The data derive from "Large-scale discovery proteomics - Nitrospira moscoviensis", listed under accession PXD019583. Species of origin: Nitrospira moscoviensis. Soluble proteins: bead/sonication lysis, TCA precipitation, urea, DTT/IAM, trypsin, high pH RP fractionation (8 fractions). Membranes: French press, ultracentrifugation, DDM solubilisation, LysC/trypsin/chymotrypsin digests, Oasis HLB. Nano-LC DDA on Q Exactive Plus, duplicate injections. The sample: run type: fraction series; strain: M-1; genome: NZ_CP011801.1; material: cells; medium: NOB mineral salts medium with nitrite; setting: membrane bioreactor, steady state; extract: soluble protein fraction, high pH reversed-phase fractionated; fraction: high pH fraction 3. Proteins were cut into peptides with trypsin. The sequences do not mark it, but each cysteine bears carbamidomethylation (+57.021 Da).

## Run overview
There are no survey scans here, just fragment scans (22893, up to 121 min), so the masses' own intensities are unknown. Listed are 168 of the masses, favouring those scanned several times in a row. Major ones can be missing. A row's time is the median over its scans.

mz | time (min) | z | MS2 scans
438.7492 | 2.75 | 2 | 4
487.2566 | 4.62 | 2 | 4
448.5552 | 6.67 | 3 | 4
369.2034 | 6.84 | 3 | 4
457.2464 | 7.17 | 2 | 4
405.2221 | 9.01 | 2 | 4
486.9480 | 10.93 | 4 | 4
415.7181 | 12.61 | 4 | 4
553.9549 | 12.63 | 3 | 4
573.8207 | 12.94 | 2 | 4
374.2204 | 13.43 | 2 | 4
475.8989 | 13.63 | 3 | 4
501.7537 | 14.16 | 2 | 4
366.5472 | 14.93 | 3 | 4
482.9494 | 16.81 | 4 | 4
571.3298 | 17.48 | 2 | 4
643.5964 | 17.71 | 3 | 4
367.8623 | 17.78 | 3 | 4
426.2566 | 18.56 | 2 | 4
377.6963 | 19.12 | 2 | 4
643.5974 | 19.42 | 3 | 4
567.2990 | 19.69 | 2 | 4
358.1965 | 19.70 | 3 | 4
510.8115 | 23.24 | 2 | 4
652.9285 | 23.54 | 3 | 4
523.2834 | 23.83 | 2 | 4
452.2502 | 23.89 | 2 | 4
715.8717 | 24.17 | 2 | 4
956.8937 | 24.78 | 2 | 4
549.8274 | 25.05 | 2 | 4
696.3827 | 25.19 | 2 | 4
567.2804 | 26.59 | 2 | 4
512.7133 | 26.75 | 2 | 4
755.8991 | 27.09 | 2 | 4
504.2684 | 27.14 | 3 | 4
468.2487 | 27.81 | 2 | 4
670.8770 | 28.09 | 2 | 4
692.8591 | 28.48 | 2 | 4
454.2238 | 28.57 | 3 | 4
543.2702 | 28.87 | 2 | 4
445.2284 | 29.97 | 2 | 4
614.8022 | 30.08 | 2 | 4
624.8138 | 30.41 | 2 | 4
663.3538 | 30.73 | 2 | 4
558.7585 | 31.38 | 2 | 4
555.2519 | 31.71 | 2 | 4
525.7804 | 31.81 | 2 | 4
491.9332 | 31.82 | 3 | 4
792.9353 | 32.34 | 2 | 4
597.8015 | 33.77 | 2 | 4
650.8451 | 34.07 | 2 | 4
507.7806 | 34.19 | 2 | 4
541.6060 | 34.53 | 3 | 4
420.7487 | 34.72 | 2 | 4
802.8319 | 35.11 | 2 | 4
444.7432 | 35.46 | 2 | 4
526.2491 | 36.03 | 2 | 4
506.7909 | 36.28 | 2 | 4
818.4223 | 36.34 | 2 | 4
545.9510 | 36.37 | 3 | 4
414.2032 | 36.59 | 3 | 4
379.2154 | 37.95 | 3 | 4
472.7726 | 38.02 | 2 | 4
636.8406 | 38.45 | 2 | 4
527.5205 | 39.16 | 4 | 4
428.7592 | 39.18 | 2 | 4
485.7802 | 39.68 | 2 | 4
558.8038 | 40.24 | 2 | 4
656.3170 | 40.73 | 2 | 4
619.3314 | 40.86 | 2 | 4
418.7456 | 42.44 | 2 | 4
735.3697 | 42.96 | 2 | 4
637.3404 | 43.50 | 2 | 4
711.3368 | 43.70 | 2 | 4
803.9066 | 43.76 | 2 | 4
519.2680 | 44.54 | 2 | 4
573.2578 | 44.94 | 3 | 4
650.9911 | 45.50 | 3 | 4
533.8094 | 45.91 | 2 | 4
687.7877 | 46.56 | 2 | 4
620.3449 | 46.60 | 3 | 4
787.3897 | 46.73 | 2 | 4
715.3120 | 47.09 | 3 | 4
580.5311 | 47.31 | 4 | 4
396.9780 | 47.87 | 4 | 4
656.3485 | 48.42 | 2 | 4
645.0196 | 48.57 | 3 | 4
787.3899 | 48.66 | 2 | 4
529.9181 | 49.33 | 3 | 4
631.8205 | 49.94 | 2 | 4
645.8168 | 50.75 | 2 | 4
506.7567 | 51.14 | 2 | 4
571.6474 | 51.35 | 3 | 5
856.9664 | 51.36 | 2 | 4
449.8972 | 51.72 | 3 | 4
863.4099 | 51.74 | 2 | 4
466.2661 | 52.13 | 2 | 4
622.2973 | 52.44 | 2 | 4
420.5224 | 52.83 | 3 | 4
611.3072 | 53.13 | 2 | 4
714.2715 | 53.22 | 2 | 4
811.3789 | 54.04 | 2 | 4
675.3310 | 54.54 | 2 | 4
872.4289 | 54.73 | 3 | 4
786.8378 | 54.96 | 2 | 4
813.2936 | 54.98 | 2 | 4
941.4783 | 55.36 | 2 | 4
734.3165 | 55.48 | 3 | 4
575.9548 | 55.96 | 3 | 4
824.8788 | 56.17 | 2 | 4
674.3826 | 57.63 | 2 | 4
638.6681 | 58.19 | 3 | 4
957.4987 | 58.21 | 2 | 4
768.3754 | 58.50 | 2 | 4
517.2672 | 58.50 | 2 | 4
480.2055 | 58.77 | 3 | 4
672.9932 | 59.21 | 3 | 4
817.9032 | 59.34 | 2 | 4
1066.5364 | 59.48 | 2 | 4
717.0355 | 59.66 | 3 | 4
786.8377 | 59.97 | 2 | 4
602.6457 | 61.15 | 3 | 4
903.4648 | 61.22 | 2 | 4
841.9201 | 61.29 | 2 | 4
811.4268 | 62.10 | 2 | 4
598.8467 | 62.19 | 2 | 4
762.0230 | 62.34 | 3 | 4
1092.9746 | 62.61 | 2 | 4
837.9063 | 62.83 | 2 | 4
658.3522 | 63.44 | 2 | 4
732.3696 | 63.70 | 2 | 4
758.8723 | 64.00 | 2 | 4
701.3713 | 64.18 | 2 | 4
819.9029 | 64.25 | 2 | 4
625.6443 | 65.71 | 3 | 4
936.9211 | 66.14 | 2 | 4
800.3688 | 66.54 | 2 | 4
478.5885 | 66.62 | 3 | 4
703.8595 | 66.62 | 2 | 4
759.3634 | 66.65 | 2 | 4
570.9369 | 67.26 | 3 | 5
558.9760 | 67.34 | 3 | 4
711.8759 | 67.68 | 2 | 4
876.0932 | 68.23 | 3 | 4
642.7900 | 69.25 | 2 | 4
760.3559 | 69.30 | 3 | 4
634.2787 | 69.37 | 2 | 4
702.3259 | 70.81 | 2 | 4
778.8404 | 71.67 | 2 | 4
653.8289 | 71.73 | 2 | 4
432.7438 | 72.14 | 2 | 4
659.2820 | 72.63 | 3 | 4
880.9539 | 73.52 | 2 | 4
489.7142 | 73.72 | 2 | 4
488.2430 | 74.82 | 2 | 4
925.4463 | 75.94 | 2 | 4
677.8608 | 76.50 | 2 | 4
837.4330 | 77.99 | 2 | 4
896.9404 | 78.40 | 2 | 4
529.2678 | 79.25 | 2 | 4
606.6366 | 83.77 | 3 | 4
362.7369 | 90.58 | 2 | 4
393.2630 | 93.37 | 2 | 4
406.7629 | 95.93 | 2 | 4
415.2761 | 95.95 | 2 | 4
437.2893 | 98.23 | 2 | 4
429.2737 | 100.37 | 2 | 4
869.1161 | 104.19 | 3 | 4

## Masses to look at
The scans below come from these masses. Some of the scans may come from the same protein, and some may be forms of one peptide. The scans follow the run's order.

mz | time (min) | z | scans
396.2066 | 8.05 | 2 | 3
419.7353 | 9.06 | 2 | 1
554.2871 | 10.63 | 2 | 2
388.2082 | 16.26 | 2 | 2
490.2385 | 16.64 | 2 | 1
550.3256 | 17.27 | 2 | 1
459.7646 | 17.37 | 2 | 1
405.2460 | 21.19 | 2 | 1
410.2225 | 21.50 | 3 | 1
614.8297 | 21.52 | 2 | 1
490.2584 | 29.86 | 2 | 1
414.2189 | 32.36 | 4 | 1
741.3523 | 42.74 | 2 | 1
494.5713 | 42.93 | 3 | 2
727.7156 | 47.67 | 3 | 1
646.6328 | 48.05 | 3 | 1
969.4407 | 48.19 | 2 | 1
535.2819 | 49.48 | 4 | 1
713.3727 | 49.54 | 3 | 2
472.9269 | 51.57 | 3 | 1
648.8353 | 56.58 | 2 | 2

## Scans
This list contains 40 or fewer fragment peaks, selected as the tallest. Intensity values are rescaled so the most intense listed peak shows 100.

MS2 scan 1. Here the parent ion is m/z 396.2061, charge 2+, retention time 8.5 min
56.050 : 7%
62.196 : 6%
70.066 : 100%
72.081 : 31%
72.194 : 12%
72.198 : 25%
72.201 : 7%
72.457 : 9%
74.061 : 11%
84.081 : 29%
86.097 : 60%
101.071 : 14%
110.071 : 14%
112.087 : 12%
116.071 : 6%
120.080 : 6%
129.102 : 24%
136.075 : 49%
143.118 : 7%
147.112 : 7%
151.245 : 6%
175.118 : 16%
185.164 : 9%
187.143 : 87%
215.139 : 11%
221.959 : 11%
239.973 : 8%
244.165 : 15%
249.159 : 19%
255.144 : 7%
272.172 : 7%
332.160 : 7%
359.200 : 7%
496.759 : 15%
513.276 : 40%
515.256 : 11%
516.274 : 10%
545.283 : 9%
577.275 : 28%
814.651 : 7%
Putative peptide: TLAM[+15.9949]SPR (confidence 98%)
Source protein: BNR repeat protein (NITMOv2_0429, A0A0K2G7F3)
Interpreted peaks:
- 70.07: Imm-P
- 74.06: a1+
- 86.10: Imm-L/I
- 112.09: Imm-R-NH3
- 175.12: y1+
- 187.14: a2+
- 215.14: b2+
- 255.14: y2-NH3+
- 272.17: y2+
- 359.20: y3+
- 513.28: y5-CH4SO+
- 577.28: y5+

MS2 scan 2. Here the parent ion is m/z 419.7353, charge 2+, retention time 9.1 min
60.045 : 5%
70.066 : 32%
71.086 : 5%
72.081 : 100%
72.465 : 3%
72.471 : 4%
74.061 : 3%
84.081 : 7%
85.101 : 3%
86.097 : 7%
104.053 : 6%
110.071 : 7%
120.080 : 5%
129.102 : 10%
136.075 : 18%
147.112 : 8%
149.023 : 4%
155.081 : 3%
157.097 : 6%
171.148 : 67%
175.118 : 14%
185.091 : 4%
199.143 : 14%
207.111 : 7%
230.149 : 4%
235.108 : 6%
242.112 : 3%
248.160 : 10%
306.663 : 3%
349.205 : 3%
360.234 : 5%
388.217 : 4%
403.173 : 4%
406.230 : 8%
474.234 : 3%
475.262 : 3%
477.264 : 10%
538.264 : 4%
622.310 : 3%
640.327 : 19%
Putative peptide: VVYAGTTK (confidence 99%)
Source protein: BNR repeat protein (NITMOv2_0429, A0A0K2G7F3)
Interpreted peaks:
- 72.08: Imm-V
- 74.06: Imm-T
- 84.08: Imm-K-NH3
- 129.10: y1-H2O+
- 136.08: Imm-Y
- 147.11: y1+
- 171.15: a2+
- 199.14: b2+
- 207.11: internal YA-CO
- 230.15: y2-H2O+
- 235.11: internal YA
- 248.16: y2+
- 349.21: y3+
- 388.22: y4-H2O+
- 406.23: y4+
- 477.26: y5+
- 640.33: y6+

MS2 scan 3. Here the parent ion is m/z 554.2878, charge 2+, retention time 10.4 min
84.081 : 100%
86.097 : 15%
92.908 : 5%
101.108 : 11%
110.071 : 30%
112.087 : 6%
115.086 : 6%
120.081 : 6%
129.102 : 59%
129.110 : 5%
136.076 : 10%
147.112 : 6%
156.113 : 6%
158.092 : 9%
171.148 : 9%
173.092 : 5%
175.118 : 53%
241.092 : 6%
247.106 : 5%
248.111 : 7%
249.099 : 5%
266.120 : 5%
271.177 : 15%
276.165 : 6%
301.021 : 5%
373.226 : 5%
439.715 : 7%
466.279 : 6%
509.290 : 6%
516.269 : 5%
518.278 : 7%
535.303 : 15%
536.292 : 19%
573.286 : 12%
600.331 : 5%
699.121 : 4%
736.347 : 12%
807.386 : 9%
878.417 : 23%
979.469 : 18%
Putative peptide: KTAAYGHFGR (confidence 99%)
Source protein: S-adenosylmethionine synthase (metK, A0A0K2G880)
Interpreted peaks:
- 84.08: Imm-K-NH3
- 101.11: a1+
- 110.07: Imm-H
- 112.09: Imm-R-NH3
- 120.08: Imm-F
- 136.08: Imm-Y
- 158.09: y1-NH3+
- 175.12: y1+
- 439.72: y8++
- 516.27: y4+
- 573.29: y5+
- 736.35: y6+
- 807.39: y7+
- 878.42: y8+
- 979.47: y9+

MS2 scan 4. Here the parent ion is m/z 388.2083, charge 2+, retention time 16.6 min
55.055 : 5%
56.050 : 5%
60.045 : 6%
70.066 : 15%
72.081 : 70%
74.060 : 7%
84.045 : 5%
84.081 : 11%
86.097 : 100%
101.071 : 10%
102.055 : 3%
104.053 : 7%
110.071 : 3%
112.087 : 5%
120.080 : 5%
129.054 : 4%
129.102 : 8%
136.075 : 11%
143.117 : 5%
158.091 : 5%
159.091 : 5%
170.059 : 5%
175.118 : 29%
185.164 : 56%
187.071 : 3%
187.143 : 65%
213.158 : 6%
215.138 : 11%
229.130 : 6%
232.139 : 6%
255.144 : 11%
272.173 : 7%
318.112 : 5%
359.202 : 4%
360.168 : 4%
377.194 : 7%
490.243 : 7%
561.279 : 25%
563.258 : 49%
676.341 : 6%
Compared with scan 1, this peptide measures about 16.00 Da lighter. Shared peaks include that scan's b2+, y1+, y2+ and y3+. Shifted by that mass: scan 1's y5+ to 561.28.
Putative peptide: TLAMSPR (confidence 90%)
Source protein: BNR repeat protein (NITMOv2_0429, A0A0K2G7F3)
Interpreted peaks:
- 60.05: Imm-S
- 70.07: Imm-P
- 74.06: a1+
- 86.10: Imm-L/I
- 104.05: Imm-M
- 112.09: Imm-R-NH3
- 158.09: y1-NH3+
- 175.12: y1+
- 187.14: a2+
- 215.14: b2+
- 255.14: y2-NH3+
- 272.17: y2+
- 359.20: y3+
- 490.24: y4+
- 561.28: y5+

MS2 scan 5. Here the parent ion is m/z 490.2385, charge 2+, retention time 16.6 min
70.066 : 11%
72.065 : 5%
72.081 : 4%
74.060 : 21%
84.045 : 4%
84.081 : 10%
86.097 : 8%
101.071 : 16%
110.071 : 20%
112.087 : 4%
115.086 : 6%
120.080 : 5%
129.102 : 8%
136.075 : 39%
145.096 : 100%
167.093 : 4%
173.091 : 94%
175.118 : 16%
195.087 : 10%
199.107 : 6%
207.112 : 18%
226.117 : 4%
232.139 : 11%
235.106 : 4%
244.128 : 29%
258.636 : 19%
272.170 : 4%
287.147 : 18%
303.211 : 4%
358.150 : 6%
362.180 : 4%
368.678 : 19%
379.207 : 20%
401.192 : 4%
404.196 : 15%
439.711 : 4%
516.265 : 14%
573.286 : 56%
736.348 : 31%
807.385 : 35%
Compared with scan 3, this peptide measures about 128.10 Da lighter. Shared peaks include that scan's y1+, y4+, y5+, y6+, y7+ and y8++.
Putative peptide: TAAYGHFGR (confidence 99%)
Source protein: S-adenosylmethionine synthase (metK, A0A0K2G880)
Interpreted peaks:
- 74.06: a1+
- 110.07: Imm-H
- 112.09: Imm-R-NH3
- 120.08: Imm-F
- 136.08: Imm-Y
- 145.10: a2+
- 167.09: internal GH-CO
- 173.09: b2+
- 175.12: y1+
- 195.09: internal GH
- 207.11: internal AY-CO
- 226.12: b3-H2O+
- 232.14: y2+
- 235.11: internal AY
- 244.13: b3+
- 258.64: y4++
- 287.15: y5++
- 358.15: internal YGH
- 362.18: y3-NH3+
- 368.68: y6++
- 379.21: y3+
- 404.20: y7++
- 439.71: y8++
- 516.27: y4+
- 573.29: y5+
- 736.35: y6+
- 807.39: y7+

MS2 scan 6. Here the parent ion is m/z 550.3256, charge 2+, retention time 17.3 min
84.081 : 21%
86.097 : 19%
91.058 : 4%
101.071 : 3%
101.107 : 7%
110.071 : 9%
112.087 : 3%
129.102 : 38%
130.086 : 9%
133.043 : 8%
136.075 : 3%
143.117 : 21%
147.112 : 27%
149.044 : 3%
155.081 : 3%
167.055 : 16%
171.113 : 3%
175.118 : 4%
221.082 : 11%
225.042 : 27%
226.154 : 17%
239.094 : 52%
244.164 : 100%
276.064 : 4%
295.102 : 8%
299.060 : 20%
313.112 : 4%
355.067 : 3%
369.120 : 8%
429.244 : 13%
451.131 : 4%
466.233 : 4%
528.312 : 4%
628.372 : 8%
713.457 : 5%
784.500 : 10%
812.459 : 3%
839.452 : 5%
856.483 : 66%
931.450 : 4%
Putative peptide: RVTTVAIDPK (confidence 90%)
Source protein: BNR repeat protein (NITMOv2_0429, A0A0K2G7F3)
Interpreted peaks:
- 84.08: Imm-K-NH3
- 86.10: Imm-L/I
- 101.11: Imm-K
- 112.09: Imm-R-NH3
- 129.10: y1-H2O+
- 130.09: y1-NH3+
- 147.11: y1+
- 226.15: y2-H2O+
- 244.16: y2+
- 628.37: b6+
- 839.45: b8-NH3+
- 856.48: b8+

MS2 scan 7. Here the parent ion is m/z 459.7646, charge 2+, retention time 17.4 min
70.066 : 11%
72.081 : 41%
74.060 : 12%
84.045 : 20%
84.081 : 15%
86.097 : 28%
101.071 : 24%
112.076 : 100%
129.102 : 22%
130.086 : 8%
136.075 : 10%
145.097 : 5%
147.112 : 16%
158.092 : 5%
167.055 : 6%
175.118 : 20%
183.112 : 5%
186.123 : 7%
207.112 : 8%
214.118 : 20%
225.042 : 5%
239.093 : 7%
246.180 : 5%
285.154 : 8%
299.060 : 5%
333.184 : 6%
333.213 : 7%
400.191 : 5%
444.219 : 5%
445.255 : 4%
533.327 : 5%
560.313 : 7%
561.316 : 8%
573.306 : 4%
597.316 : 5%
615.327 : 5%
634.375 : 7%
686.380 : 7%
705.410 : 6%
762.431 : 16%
Putative peptide: RFGAAQLR (confidence 55%)
Source protein: Uncharacterized protein (NITMOv2_4331, A0A0K2GJ94), if the peptide is right
Interpreted peaks:
- 84.05: Imm-Q-NH3
- 86.10: Imm-L/I
- 101.07: Imm-Q
- 158.09: y1-NH3+
- 175.12: y1+
- 762.43: y7+

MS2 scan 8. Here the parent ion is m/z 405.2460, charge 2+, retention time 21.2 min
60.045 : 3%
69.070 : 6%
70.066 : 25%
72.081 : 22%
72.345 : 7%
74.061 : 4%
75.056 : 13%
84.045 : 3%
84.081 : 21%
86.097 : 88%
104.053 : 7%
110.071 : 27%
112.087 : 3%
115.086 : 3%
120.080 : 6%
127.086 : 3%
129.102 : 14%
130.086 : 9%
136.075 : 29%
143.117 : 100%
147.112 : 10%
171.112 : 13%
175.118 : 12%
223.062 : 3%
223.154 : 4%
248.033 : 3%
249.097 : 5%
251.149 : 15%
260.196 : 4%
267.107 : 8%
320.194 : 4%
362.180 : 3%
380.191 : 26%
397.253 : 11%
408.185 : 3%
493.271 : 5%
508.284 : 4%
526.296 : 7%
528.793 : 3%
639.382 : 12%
Putative peptide: GIIEHLK (confidence 98%)
Source protein: S-adenosylmethionine synthase (metK, A0A0K2G880)
Interpreted peaks:
- 84.05: Imm-E-H2O
- 84.08: Imm-K-NH3
- 86.10: Imm-L/I
- 110.07: Imm-H
- 129.10: y1-H2O+
- 130.09: y1-NH3+
- 143.12: a2+
- 147.11: y1+
- 171.11: b2+
- 223.15: internal HL-CO
- 249.10: internal EH-H2O
- 251.15: internal HL
- 260.20: y2+
- 267.11: internal EH
- 320.19: y5++
- 362.18: internal IEH-H2O
- 380.19: internal IEH
- 397.25: y3+
- 493.27: internal IIEH
- 508.28: y4-H2O+
- 526.30: y4+
- 639.38: y5+

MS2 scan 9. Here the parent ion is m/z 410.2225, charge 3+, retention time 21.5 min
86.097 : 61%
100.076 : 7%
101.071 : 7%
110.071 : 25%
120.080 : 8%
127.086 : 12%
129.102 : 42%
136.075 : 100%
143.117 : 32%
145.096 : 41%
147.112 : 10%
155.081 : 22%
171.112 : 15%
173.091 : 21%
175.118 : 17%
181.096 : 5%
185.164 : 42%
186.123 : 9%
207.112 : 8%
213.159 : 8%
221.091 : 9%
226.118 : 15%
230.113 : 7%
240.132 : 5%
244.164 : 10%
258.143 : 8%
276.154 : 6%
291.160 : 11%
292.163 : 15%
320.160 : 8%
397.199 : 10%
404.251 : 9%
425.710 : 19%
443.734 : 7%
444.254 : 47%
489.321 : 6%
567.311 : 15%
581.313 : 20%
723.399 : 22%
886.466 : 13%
Putative peptide: VATAYGVYKEK (confidence 99%)
Source protein: thioredoxin-dependent peroxiredoxin (bcp, A0A0K2GAH9)
Interpreted peaks:
- 129.10: y1-H2O+
- 136.08: Imm-Y
- 143.12: a2+
- 147.11: y1+
- 171.11: b2+
- 244.16: a3+
- 258.14: y2-H2O+
- 276.15: y2+
- 320.16: internal YGV
- 404.25: y3+
- 443.73: y7++
- 567.31: y4+
- 723.40: y6+
- 886.47: y7+

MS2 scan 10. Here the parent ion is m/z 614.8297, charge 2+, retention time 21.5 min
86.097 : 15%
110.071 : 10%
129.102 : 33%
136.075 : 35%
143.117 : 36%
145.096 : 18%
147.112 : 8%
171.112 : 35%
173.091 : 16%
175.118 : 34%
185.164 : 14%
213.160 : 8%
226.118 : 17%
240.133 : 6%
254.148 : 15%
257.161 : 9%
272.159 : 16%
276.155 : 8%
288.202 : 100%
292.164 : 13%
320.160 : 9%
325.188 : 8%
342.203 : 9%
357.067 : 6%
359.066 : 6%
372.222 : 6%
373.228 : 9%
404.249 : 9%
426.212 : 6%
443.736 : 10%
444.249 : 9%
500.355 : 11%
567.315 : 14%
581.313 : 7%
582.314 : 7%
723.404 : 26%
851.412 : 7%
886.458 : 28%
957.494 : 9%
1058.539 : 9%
The same neutral mass as scan 9, in a different charge state and at about the same time. Shared peaks include that scan's b2+, y1+, y2+, y3+, y4+, y6+, y7+ and y7++.
Putative peptide: VATAYGVYKEK (confidence 99%)
Source protein: thioredoxin-dependent peroxiredoxin (bcp, A0A0K2GAH9)
Interpreted peaks:
- 129.10: y1-H2O+
- 136.08: Imm-Y
- 143.12: a2+
- 145.10: internal AT-CO
- 147.11: y1+
- 171.11: b2+
- 173.09: internal AT
- 254.15: b3-H2O+
- 272.16: b3+
- 276.16: y2+
- 292.16: internal YK
- 320.16: internal YGV
- 325.19: b4-H2O+
- 404.25: y3+
- 443.74: y7++
- 567.32: y4+
- 723.40: y6+
- 886.46: y7+
- 957.49: y8+
- 1058.54: y9+

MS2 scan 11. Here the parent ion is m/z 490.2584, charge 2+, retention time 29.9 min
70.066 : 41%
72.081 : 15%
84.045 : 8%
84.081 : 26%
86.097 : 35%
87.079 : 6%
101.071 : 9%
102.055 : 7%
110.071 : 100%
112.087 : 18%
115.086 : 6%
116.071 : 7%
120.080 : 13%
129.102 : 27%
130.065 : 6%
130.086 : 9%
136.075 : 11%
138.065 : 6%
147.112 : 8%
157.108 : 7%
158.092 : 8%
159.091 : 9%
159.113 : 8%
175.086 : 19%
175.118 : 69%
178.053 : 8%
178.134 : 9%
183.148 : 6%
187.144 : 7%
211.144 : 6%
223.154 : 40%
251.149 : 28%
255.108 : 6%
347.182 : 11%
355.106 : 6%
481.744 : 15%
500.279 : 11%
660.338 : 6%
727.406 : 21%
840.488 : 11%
Putative peptide: RYWGIER (confidence 90%)
Source protein: thioredoxin-dependent peroxiredoxin (bcp, A0A0K2GAH9)
Interpreted peaks:
- 84.05: Imm-E-H2O
- 86.10: Imm-L/I
- 102.06: Imm-E
- 112.09: Imm-R-NH3
- 136.08: Imm-Y
- 157.11: y1-H2O+
- 158.09: y1-NH3+
- 159.09: Imm-W
- 175.12: y1+
- 481.74: precursor-NH3++
- 660.34: y5+

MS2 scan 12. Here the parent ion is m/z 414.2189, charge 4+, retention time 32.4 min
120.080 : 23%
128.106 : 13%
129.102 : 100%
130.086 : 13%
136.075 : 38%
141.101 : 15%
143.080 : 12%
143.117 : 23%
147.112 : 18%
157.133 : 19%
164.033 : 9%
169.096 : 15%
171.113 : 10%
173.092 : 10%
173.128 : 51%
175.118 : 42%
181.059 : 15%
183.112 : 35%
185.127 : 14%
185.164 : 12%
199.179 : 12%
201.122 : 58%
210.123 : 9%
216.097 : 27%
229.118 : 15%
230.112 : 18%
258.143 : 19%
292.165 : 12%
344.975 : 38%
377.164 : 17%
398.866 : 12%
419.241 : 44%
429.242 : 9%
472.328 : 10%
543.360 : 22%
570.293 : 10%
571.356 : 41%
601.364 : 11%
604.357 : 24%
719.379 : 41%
Putative peptide: SQVTVEYKN[+0.9840]GKPFR (confidence 85%)
Source protein: S-adenosylmethionine synthase (metK, A0A0K2G880)
Interpreted peaks:
- 120.08: Imm-F
- 136.08: Imm-Y
- 175.12: y1+
- 210.12: y3++
- 216.10: b2+
- 419.24: y3+
- 429.24: internal KN[+0.9840]GK
- 570.29: y9++
- 604.36: y5+
- 719.38: y6+

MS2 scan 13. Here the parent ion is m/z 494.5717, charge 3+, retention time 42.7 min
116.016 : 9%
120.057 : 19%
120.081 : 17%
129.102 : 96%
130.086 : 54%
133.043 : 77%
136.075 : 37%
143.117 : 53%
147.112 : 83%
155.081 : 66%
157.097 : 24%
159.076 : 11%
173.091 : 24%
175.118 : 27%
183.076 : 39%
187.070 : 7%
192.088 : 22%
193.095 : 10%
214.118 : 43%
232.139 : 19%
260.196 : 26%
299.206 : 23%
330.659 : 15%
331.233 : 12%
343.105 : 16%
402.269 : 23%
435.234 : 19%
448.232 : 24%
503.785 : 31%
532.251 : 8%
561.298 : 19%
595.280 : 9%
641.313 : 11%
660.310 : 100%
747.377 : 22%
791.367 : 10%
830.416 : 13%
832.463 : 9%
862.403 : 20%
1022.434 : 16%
Putative peptide: EACDFRDSVAAIK (confidence 99%)
Source protein: thioredoxin-dependent peroxiredoxin (bcp, A0A0K2GAH9)
Interpreted peaks:
- 120.08: Imm-F
- 129.10: y1-H2O+
- 130.09: y1-NH3+
- 133.04: Imm-C(cam)
- 147.11: y1+
- 173.09: a2+
- 183.08: b2-H2O+
- 260.20: y2+
- 331.23: y3+
- 343.11: b3-H2O+
- 402.27: y4+
- 503.79: y9++
- 561.30: y10++
- 641.31: y11++

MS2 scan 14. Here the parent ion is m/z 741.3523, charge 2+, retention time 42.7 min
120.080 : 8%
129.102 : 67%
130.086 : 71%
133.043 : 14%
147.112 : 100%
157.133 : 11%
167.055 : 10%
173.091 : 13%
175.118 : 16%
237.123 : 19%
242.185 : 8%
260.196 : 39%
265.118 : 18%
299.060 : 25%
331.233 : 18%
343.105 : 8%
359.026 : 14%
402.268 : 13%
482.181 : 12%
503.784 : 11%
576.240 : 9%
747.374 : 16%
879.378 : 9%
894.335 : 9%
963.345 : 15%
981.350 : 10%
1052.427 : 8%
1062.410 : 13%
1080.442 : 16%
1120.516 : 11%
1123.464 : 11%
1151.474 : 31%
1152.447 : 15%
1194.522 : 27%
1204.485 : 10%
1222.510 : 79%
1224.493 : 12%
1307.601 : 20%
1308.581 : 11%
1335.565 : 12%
Same neutral mass as scan 13, in a different charge state and at about the same time. The peaks in common include scan 13's y1+, y2+, y3+, y4+ and y9++.
Putative peptide: EACDFRDSVAAIK (confidence 99%)
Source protein: thioredoxin-dependent peroxiredoxin (bcp, A0A0K2GAH9)
Interpreted peaks:
- 120.08: Imm-F
- 129.10: y1-H2O+
- 130.09: y1-NH3+
- 133.04: Imm-C(cam)
- 147.11: y1+
- 173.09: a2+
- 242.19: y2-H2O+
- 260.20: y2+
- 331.23: y3+
- 343.11: b3-H2O+
- 402.27: y4+
- 482.18: b8-H2O++
- 503.78: y9++
- 576.24: b10++
- 894.34: b7+
- 1080.44: b9+
- 1151.47: b10+
- 1194.52: a11+
- 1222.51: b11+

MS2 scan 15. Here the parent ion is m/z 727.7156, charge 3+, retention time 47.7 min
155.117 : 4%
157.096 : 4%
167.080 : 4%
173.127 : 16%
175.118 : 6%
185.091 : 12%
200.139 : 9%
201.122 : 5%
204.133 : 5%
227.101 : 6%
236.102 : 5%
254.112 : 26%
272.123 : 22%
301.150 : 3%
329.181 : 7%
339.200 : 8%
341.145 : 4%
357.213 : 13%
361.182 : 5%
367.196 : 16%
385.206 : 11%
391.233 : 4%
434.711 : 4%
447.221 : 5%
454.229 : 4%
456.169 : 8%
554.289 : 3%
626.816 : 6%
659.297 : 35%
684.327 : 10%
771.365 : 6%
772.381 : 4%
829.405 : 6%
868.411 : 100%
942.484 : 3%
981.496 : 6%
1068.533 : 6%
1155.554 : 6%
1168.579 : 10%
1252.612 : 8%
Putative peptide: AKELTVGDKAPELGIPDQDGK (confidence 90%)
Source protein: thioredoxin-dependent peroxiredoxin (bcp, A0A0K2GAH9)
Interpreted peaks:
- 200.14: b2+
- 204.13: y2+
- 272.12: internal VGD
- 301.15: y3-H2O+
- 329.18: b3+
- 341.15: internal PDQ
- 447.22: y4+
- 454.23: internal IPDQ
- 456.17: internal PDQD
- 659.30: y6+
- 772.38: y7+
- 829.41: y8+
- 942.48: y9+
- 1168.58: y11+
Further peaks fit a co-eluting peptide: SIPSSLPSPPEGER, 2+, precursor 726.87. Ions: y1+ 175.12, b2+ 201.12, y3+ 361.18, b4+ 385.21, y6+ 684.33, y7+ 771.37, y8+ 868.41, y9+ 981.50, y10+ 1068.53, y11+ 1155.55, y12+ 1252.61

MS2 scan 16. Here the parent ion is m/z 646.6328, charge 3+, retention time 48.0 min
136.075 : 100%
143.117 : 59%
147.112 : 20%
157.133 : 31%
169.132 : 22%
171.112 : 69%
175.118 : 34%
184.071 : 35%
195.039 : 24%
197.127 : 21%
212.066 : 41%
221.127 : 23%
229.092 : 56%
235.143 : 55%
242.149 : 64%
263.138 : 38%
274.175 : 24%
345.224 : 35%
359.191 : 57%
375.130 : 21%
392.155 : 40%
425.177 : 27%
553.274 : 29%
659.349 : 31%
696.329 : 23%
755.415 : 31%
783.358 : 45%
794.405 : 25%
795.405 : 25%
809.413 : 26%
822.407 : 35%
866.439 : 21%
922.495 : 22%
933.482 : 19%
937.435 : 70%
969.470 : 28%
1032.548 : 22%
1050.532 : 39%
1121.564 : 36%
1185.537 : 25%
Putative peptide: NNYLFTSESVTEGHPDK (confidence 99%)
Source protein: S-adenosylmethionine synthase (metK, A0A0K2G880)
Interpreted peaks:
- 136.08: Imm-Y
- 147.11: y1+
- 212.07: b2-NH3+
- 229.09: b2+
- 359.19: y3+
- 375.13: b3-NH3+
- 392.16: b3+
- 425.18: internal TEGH
- 553.27: y5+
- 783.36: y7+
- 969.47: y9+
- 1185.54: y11+
Further peaks fit a co-eluting peptide: AVAIDYAQDGIR, 2+, precursor 646.33. Ions: b2+ 171.11, y1+ 175.12, b3+ 242.15, y3+ 345.22, y6+ 659.35, y7+ 822.41, y8+ 937.44

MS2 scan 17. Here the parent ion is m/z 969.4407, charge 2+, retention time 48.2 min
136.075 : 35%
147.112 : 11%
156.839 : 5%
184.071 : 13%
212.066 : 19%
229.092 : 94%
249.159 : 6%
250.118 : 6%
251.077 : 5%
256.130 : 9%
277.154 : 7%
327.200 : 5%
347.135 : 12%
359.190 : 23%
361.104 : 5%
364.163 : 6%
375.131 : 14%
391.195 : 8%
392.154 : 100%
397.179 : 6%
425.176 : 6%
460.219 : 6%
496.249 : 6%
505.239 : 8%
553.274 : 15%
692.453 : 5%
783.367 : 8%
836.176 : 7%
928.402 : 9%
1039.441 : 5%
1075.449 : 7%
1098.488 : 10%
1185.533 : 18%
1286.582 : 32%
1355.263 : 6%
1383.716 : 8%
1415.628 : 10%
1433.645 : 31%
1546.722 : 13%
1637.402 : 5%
The same neutral mass as scan 16, at another charge and at about the same time. The peaks in common include that scan's b2+, b3+, y1+, y3+, y5+, y7+ and y11+.
Putative peptide: NNYLFTSESVTEGHPDK (confidence 99%)
Source protein: S-adenosylmethionine synthase (metK, A0A0K2G880)
Interpreted peaks:
- 136.08: Imm-Y
- 147.11: y1+
- 212.07: b2-NH3+
- 229.09: b2+
- 249.16: internal YL-CO
- 277.15: internal YL
- 359.19: y3+
- 364.16: a3+
- 375.13: b3-NH3+
- 391.20: internal NYL
- 392.15: b3+
- 425.18: internal TEGH
- 496.25: y4+
- 505.24: b4+
- 553.27: y5+
- 783.37: y7+
- 1039.44: b9-NH3+
- 1098.49: y10+
- 1185.53: y11+
- 1286.58: y12+
- 1415.63: y13-H2O+
- 1433.65: y13+
- 1546.72: y14+

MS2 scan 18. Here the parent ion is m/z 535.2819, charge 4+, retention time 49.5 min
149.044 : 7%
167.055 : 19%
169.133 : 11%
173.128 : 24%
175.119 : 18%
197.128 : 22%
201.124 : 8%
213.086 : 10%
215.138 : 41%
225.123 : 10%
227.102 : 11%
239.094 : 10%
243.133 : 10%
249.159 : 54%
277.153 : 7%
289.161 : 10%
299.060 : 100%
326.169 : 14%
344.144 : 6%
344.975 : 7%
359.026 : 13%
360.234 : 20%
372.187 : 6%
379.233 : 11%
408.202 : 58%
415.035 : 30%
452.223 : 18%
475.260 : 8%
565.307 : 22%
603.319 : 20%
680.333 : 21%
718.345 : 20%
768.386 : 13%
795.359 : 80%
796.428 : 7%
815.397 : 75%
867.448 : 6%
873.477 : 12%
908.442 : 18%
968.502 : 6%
Putative peptide: ELTVGDKAPELGIPDQDGKR (confidence 90%)
Source protein: thioredoxin-dependent peroxiredoxin (bcp, A0A0K2GAH9)
Interpreted peaks:
- 175.12: y1+
- 215.14: a2+
- 225.12: b2-H2O+
- 243.13: b2+
- 326.17: b3-H2O+
- 360.23: y3+
- 372.19: internal GDKA
- 408.20: y7++
- 475.26: y4+
- 603.32: y5+
- 718.35: y6+
- 815.40: y7+
Further peaks fit a co-eluting peptide: YLDDLYGGR, 2+, precursor 536.26. Ions: b2+ 277.15, y3+ 289.16, y4+ 452.22, y5+ 565.31, y6+ 680.33, y7+ 795.36, y8+ 908.44

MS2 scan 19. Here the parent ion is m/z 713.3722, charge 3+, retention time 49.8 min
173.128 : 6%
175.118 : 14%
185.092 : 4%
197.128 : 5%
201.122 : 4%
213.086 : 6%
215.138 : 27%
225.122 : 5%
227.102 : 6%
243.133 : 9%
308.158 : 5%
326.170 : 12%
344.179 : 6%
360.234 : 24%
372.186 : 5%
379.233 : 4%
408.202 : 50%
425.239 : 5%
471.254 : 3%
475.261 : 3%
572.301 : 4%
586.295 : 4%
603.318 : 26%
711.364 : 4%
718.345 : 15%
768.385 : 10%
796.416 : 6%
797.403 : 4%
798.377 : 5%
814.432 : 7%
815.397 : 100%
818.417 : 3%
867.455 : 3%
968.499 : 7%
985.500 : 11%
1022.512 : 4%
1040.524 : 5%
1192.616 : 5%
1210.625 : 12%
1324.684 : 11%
The same neutral mass as scan 18, at another charge and at about the same time. Recurring here: scan 18's b2+, y1+, y3+, y4+, y5+, y6+, y7+ and y7++.
Putative peptide: ELTVGDKAPELGIPDQDGKR (confidence 99%)
Source protein: thioredoxin-dependent peroxiredoxin (bcp, A0A0K2GAH9)
Interpreted peaks:
- 173.13: internal TV-CO
- 175.12: y1+
- 185.09: internal PD-CO
- 201.12: internal TV
- 213.09: internal PD
- 215.14: a2+
- 225.12: b2-H2O+
- 227.10: internal PE
- 243.13: b2+
- 326.17: b3-H2O+
- 344.18: b3+
- 360.23: y3+
- 372.19: internal GDKA
- 408.20: y7++
- 425.24: b4-H2O+
- 475.26: y4+
- 586.30: y5-NH3+
- 603.32: y5+
- 718.35: y6+
- 796.42: b8-H2O+
- 797.40: b8-NH3+
- 798.38: y7-NH3+
- 814.43: b8+
- 815.40: y7+
- 985.50: y9+
- 1022.51: b10-H2O+
- 1040.52: b10+
- 1192.62: b12-H2O+
- 1210.63: b12+
- 1324.68: y12+

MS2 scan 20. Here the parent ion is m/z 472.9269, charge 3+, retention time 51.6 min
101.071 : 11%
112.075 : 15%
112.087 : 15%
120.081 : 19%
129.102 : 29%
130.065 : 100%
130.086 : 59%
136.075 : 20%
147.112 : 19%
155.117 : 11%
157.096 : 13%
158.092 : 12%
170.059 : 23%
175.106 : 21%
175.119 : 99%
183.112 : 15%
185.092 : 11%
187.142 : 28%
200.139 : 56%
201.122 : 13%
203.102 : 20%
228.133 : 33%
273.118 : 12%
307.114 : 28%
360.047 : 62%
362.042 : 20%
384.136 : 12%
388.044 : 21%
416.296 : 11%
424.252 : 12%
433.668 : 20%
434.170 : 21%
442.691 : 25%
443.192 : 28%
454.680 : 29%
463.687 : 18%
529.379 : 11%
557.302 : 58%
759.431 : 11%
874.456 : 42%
Putative peptide: TTLNIDDDLIKR (confidence 99%)
Source protein: Antitoxin VapB32 (vapB, A0A0K2GFB7)
Interpreted peaks:
- 112.09: Imm-R-NH3
- 158.09: y1-NH3+
- 175.11: a2+
- 175.12: y1+
- 185.09: b2-H2O+
- 200.14: y3-NH3++
- 203.10: b2+
- 416.30: y3+
- 529.38: y4+
- 759.43: y6+
- 874.46: y7+

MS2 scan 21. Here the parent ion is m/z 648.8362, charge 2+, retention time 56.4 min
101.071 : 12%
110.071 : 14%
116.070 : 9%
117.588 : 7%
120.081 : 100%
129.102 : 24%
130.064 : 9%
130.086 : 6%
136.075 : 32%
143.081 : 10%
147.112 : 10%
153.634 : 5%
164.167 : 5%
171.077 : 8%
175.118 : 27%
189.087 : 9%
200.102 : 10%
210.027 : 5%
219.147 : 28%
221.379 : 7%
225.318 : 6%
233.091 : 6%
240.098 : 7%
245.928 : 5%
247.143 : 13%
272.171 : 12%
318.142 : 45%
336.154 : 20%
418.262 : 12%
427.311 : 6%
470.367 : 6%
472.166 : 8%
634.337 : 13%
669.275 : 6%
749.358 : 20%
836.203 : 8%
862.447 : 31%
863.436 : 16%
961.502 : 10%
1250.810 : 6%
Putative peptide: STFVIDTDGTLK (confidence 99%)
Source protein: thioredoxin-dependent peroxiredoxin (bcp, A0A0K2GAH9)
Interpreted peaks:
- 120.08: Imm-F
- 129.10: y1-H2O+
- 130.09: y1-NH3+
- 147.11: y1+
- 171.08: b2-H2O+
- 189.09: b2+
- 219.15: internal FV-CO
- 247.14: internal FV
- 318.14: b3-H2O+
- 336.15: b3+
- 418.26: y4+
- 634.34: y6+
- 749.36: y7+
- 862.45: y8+
- 961.50: y9+

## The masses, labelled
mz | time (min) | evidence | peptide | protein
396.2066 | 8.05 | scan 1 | TLAM[+15.9949]SPR | BNR repeat protein (A0A0K2G7F3)
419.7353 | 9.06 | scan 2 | VVYAGTTK | BNR repeat protein (A0A0K2G7F3)
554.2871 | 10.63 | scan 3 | KTAAYGHFGR | metK
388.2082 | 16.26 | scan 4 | TLAMSPR | BNR repeat protein (A0A0K2G7F3)
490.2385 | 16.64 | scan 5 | TAAYGHFGR | metK
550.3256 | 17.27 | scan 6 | RVTTVAIDPK | BNR repeat protein (A0A0K2G7F3)
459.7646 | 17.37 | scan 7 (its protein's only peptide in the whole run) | RFGAAQLR (uncertain) | Uncharacterized protein (A0A0K2GJ94), if the peptide is right (rests on one peptide)
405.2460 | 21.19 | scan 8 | GIIEHLK | metK
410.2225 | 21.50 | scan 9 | VATAYGVYKEK | bcp
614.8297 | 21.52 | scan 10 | VATAYGVYKEK | bcp
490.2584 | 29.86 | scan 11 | RYWGIER | bcp
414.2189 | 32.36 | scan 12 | SQVTVEYKN[+0.9840]GKPFR | metK
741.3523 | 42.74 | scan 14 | EACDFRDSVAAIK | bcp
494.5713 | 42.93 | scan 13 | EACDFRDSVAAIK | bcp
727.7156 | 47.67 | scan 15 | AKELTVGDKAPELGIPDQDGK | bcp
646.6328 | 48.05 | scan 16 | NNYLFTSESVTEGHPDK | metK
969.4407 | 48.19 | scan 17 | NNYLFTSESVTEGHPDK | metK
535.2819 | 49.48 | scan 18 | ELTVGDKAPELGIPDQDGKR | bcp
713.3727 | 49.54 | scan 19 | ELTVGDKAPELGIPDQDGKR | bcp
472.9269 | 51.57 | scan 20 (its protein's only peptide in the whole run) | TTLNIDDDLIKR | vapB (rests on one peptide)
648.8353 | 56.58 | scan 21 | STFVIDTDGTLK | bcp

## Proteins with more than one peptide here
- Scans 1, 2, 4 and 6: 3 peptides of BNR repeat protein (NITMOv2_0429, A0A0K2G7F3). These scans cover residues 77-86, 232-239 and 308-314 of its 352 residues.
- Scans 3, 5, 8, 12, 16 and 17: 5 peptides of S-adenosylmethionine synthase (metK, A0A0K2G880). These scans cover residues 3-19, 163-176, 337-343 and 351-360 of its 382 residues.
- Scans 9, 10, 11, 13, 14, 15, 18, 19 and 21: 6 peptides of thioredoxin-dependent peroxiredoxin (bcp, A0A0K2GAH9). These scans cover residues 2-23, 50-62, 100-110 and 116-134 of its 155 residues.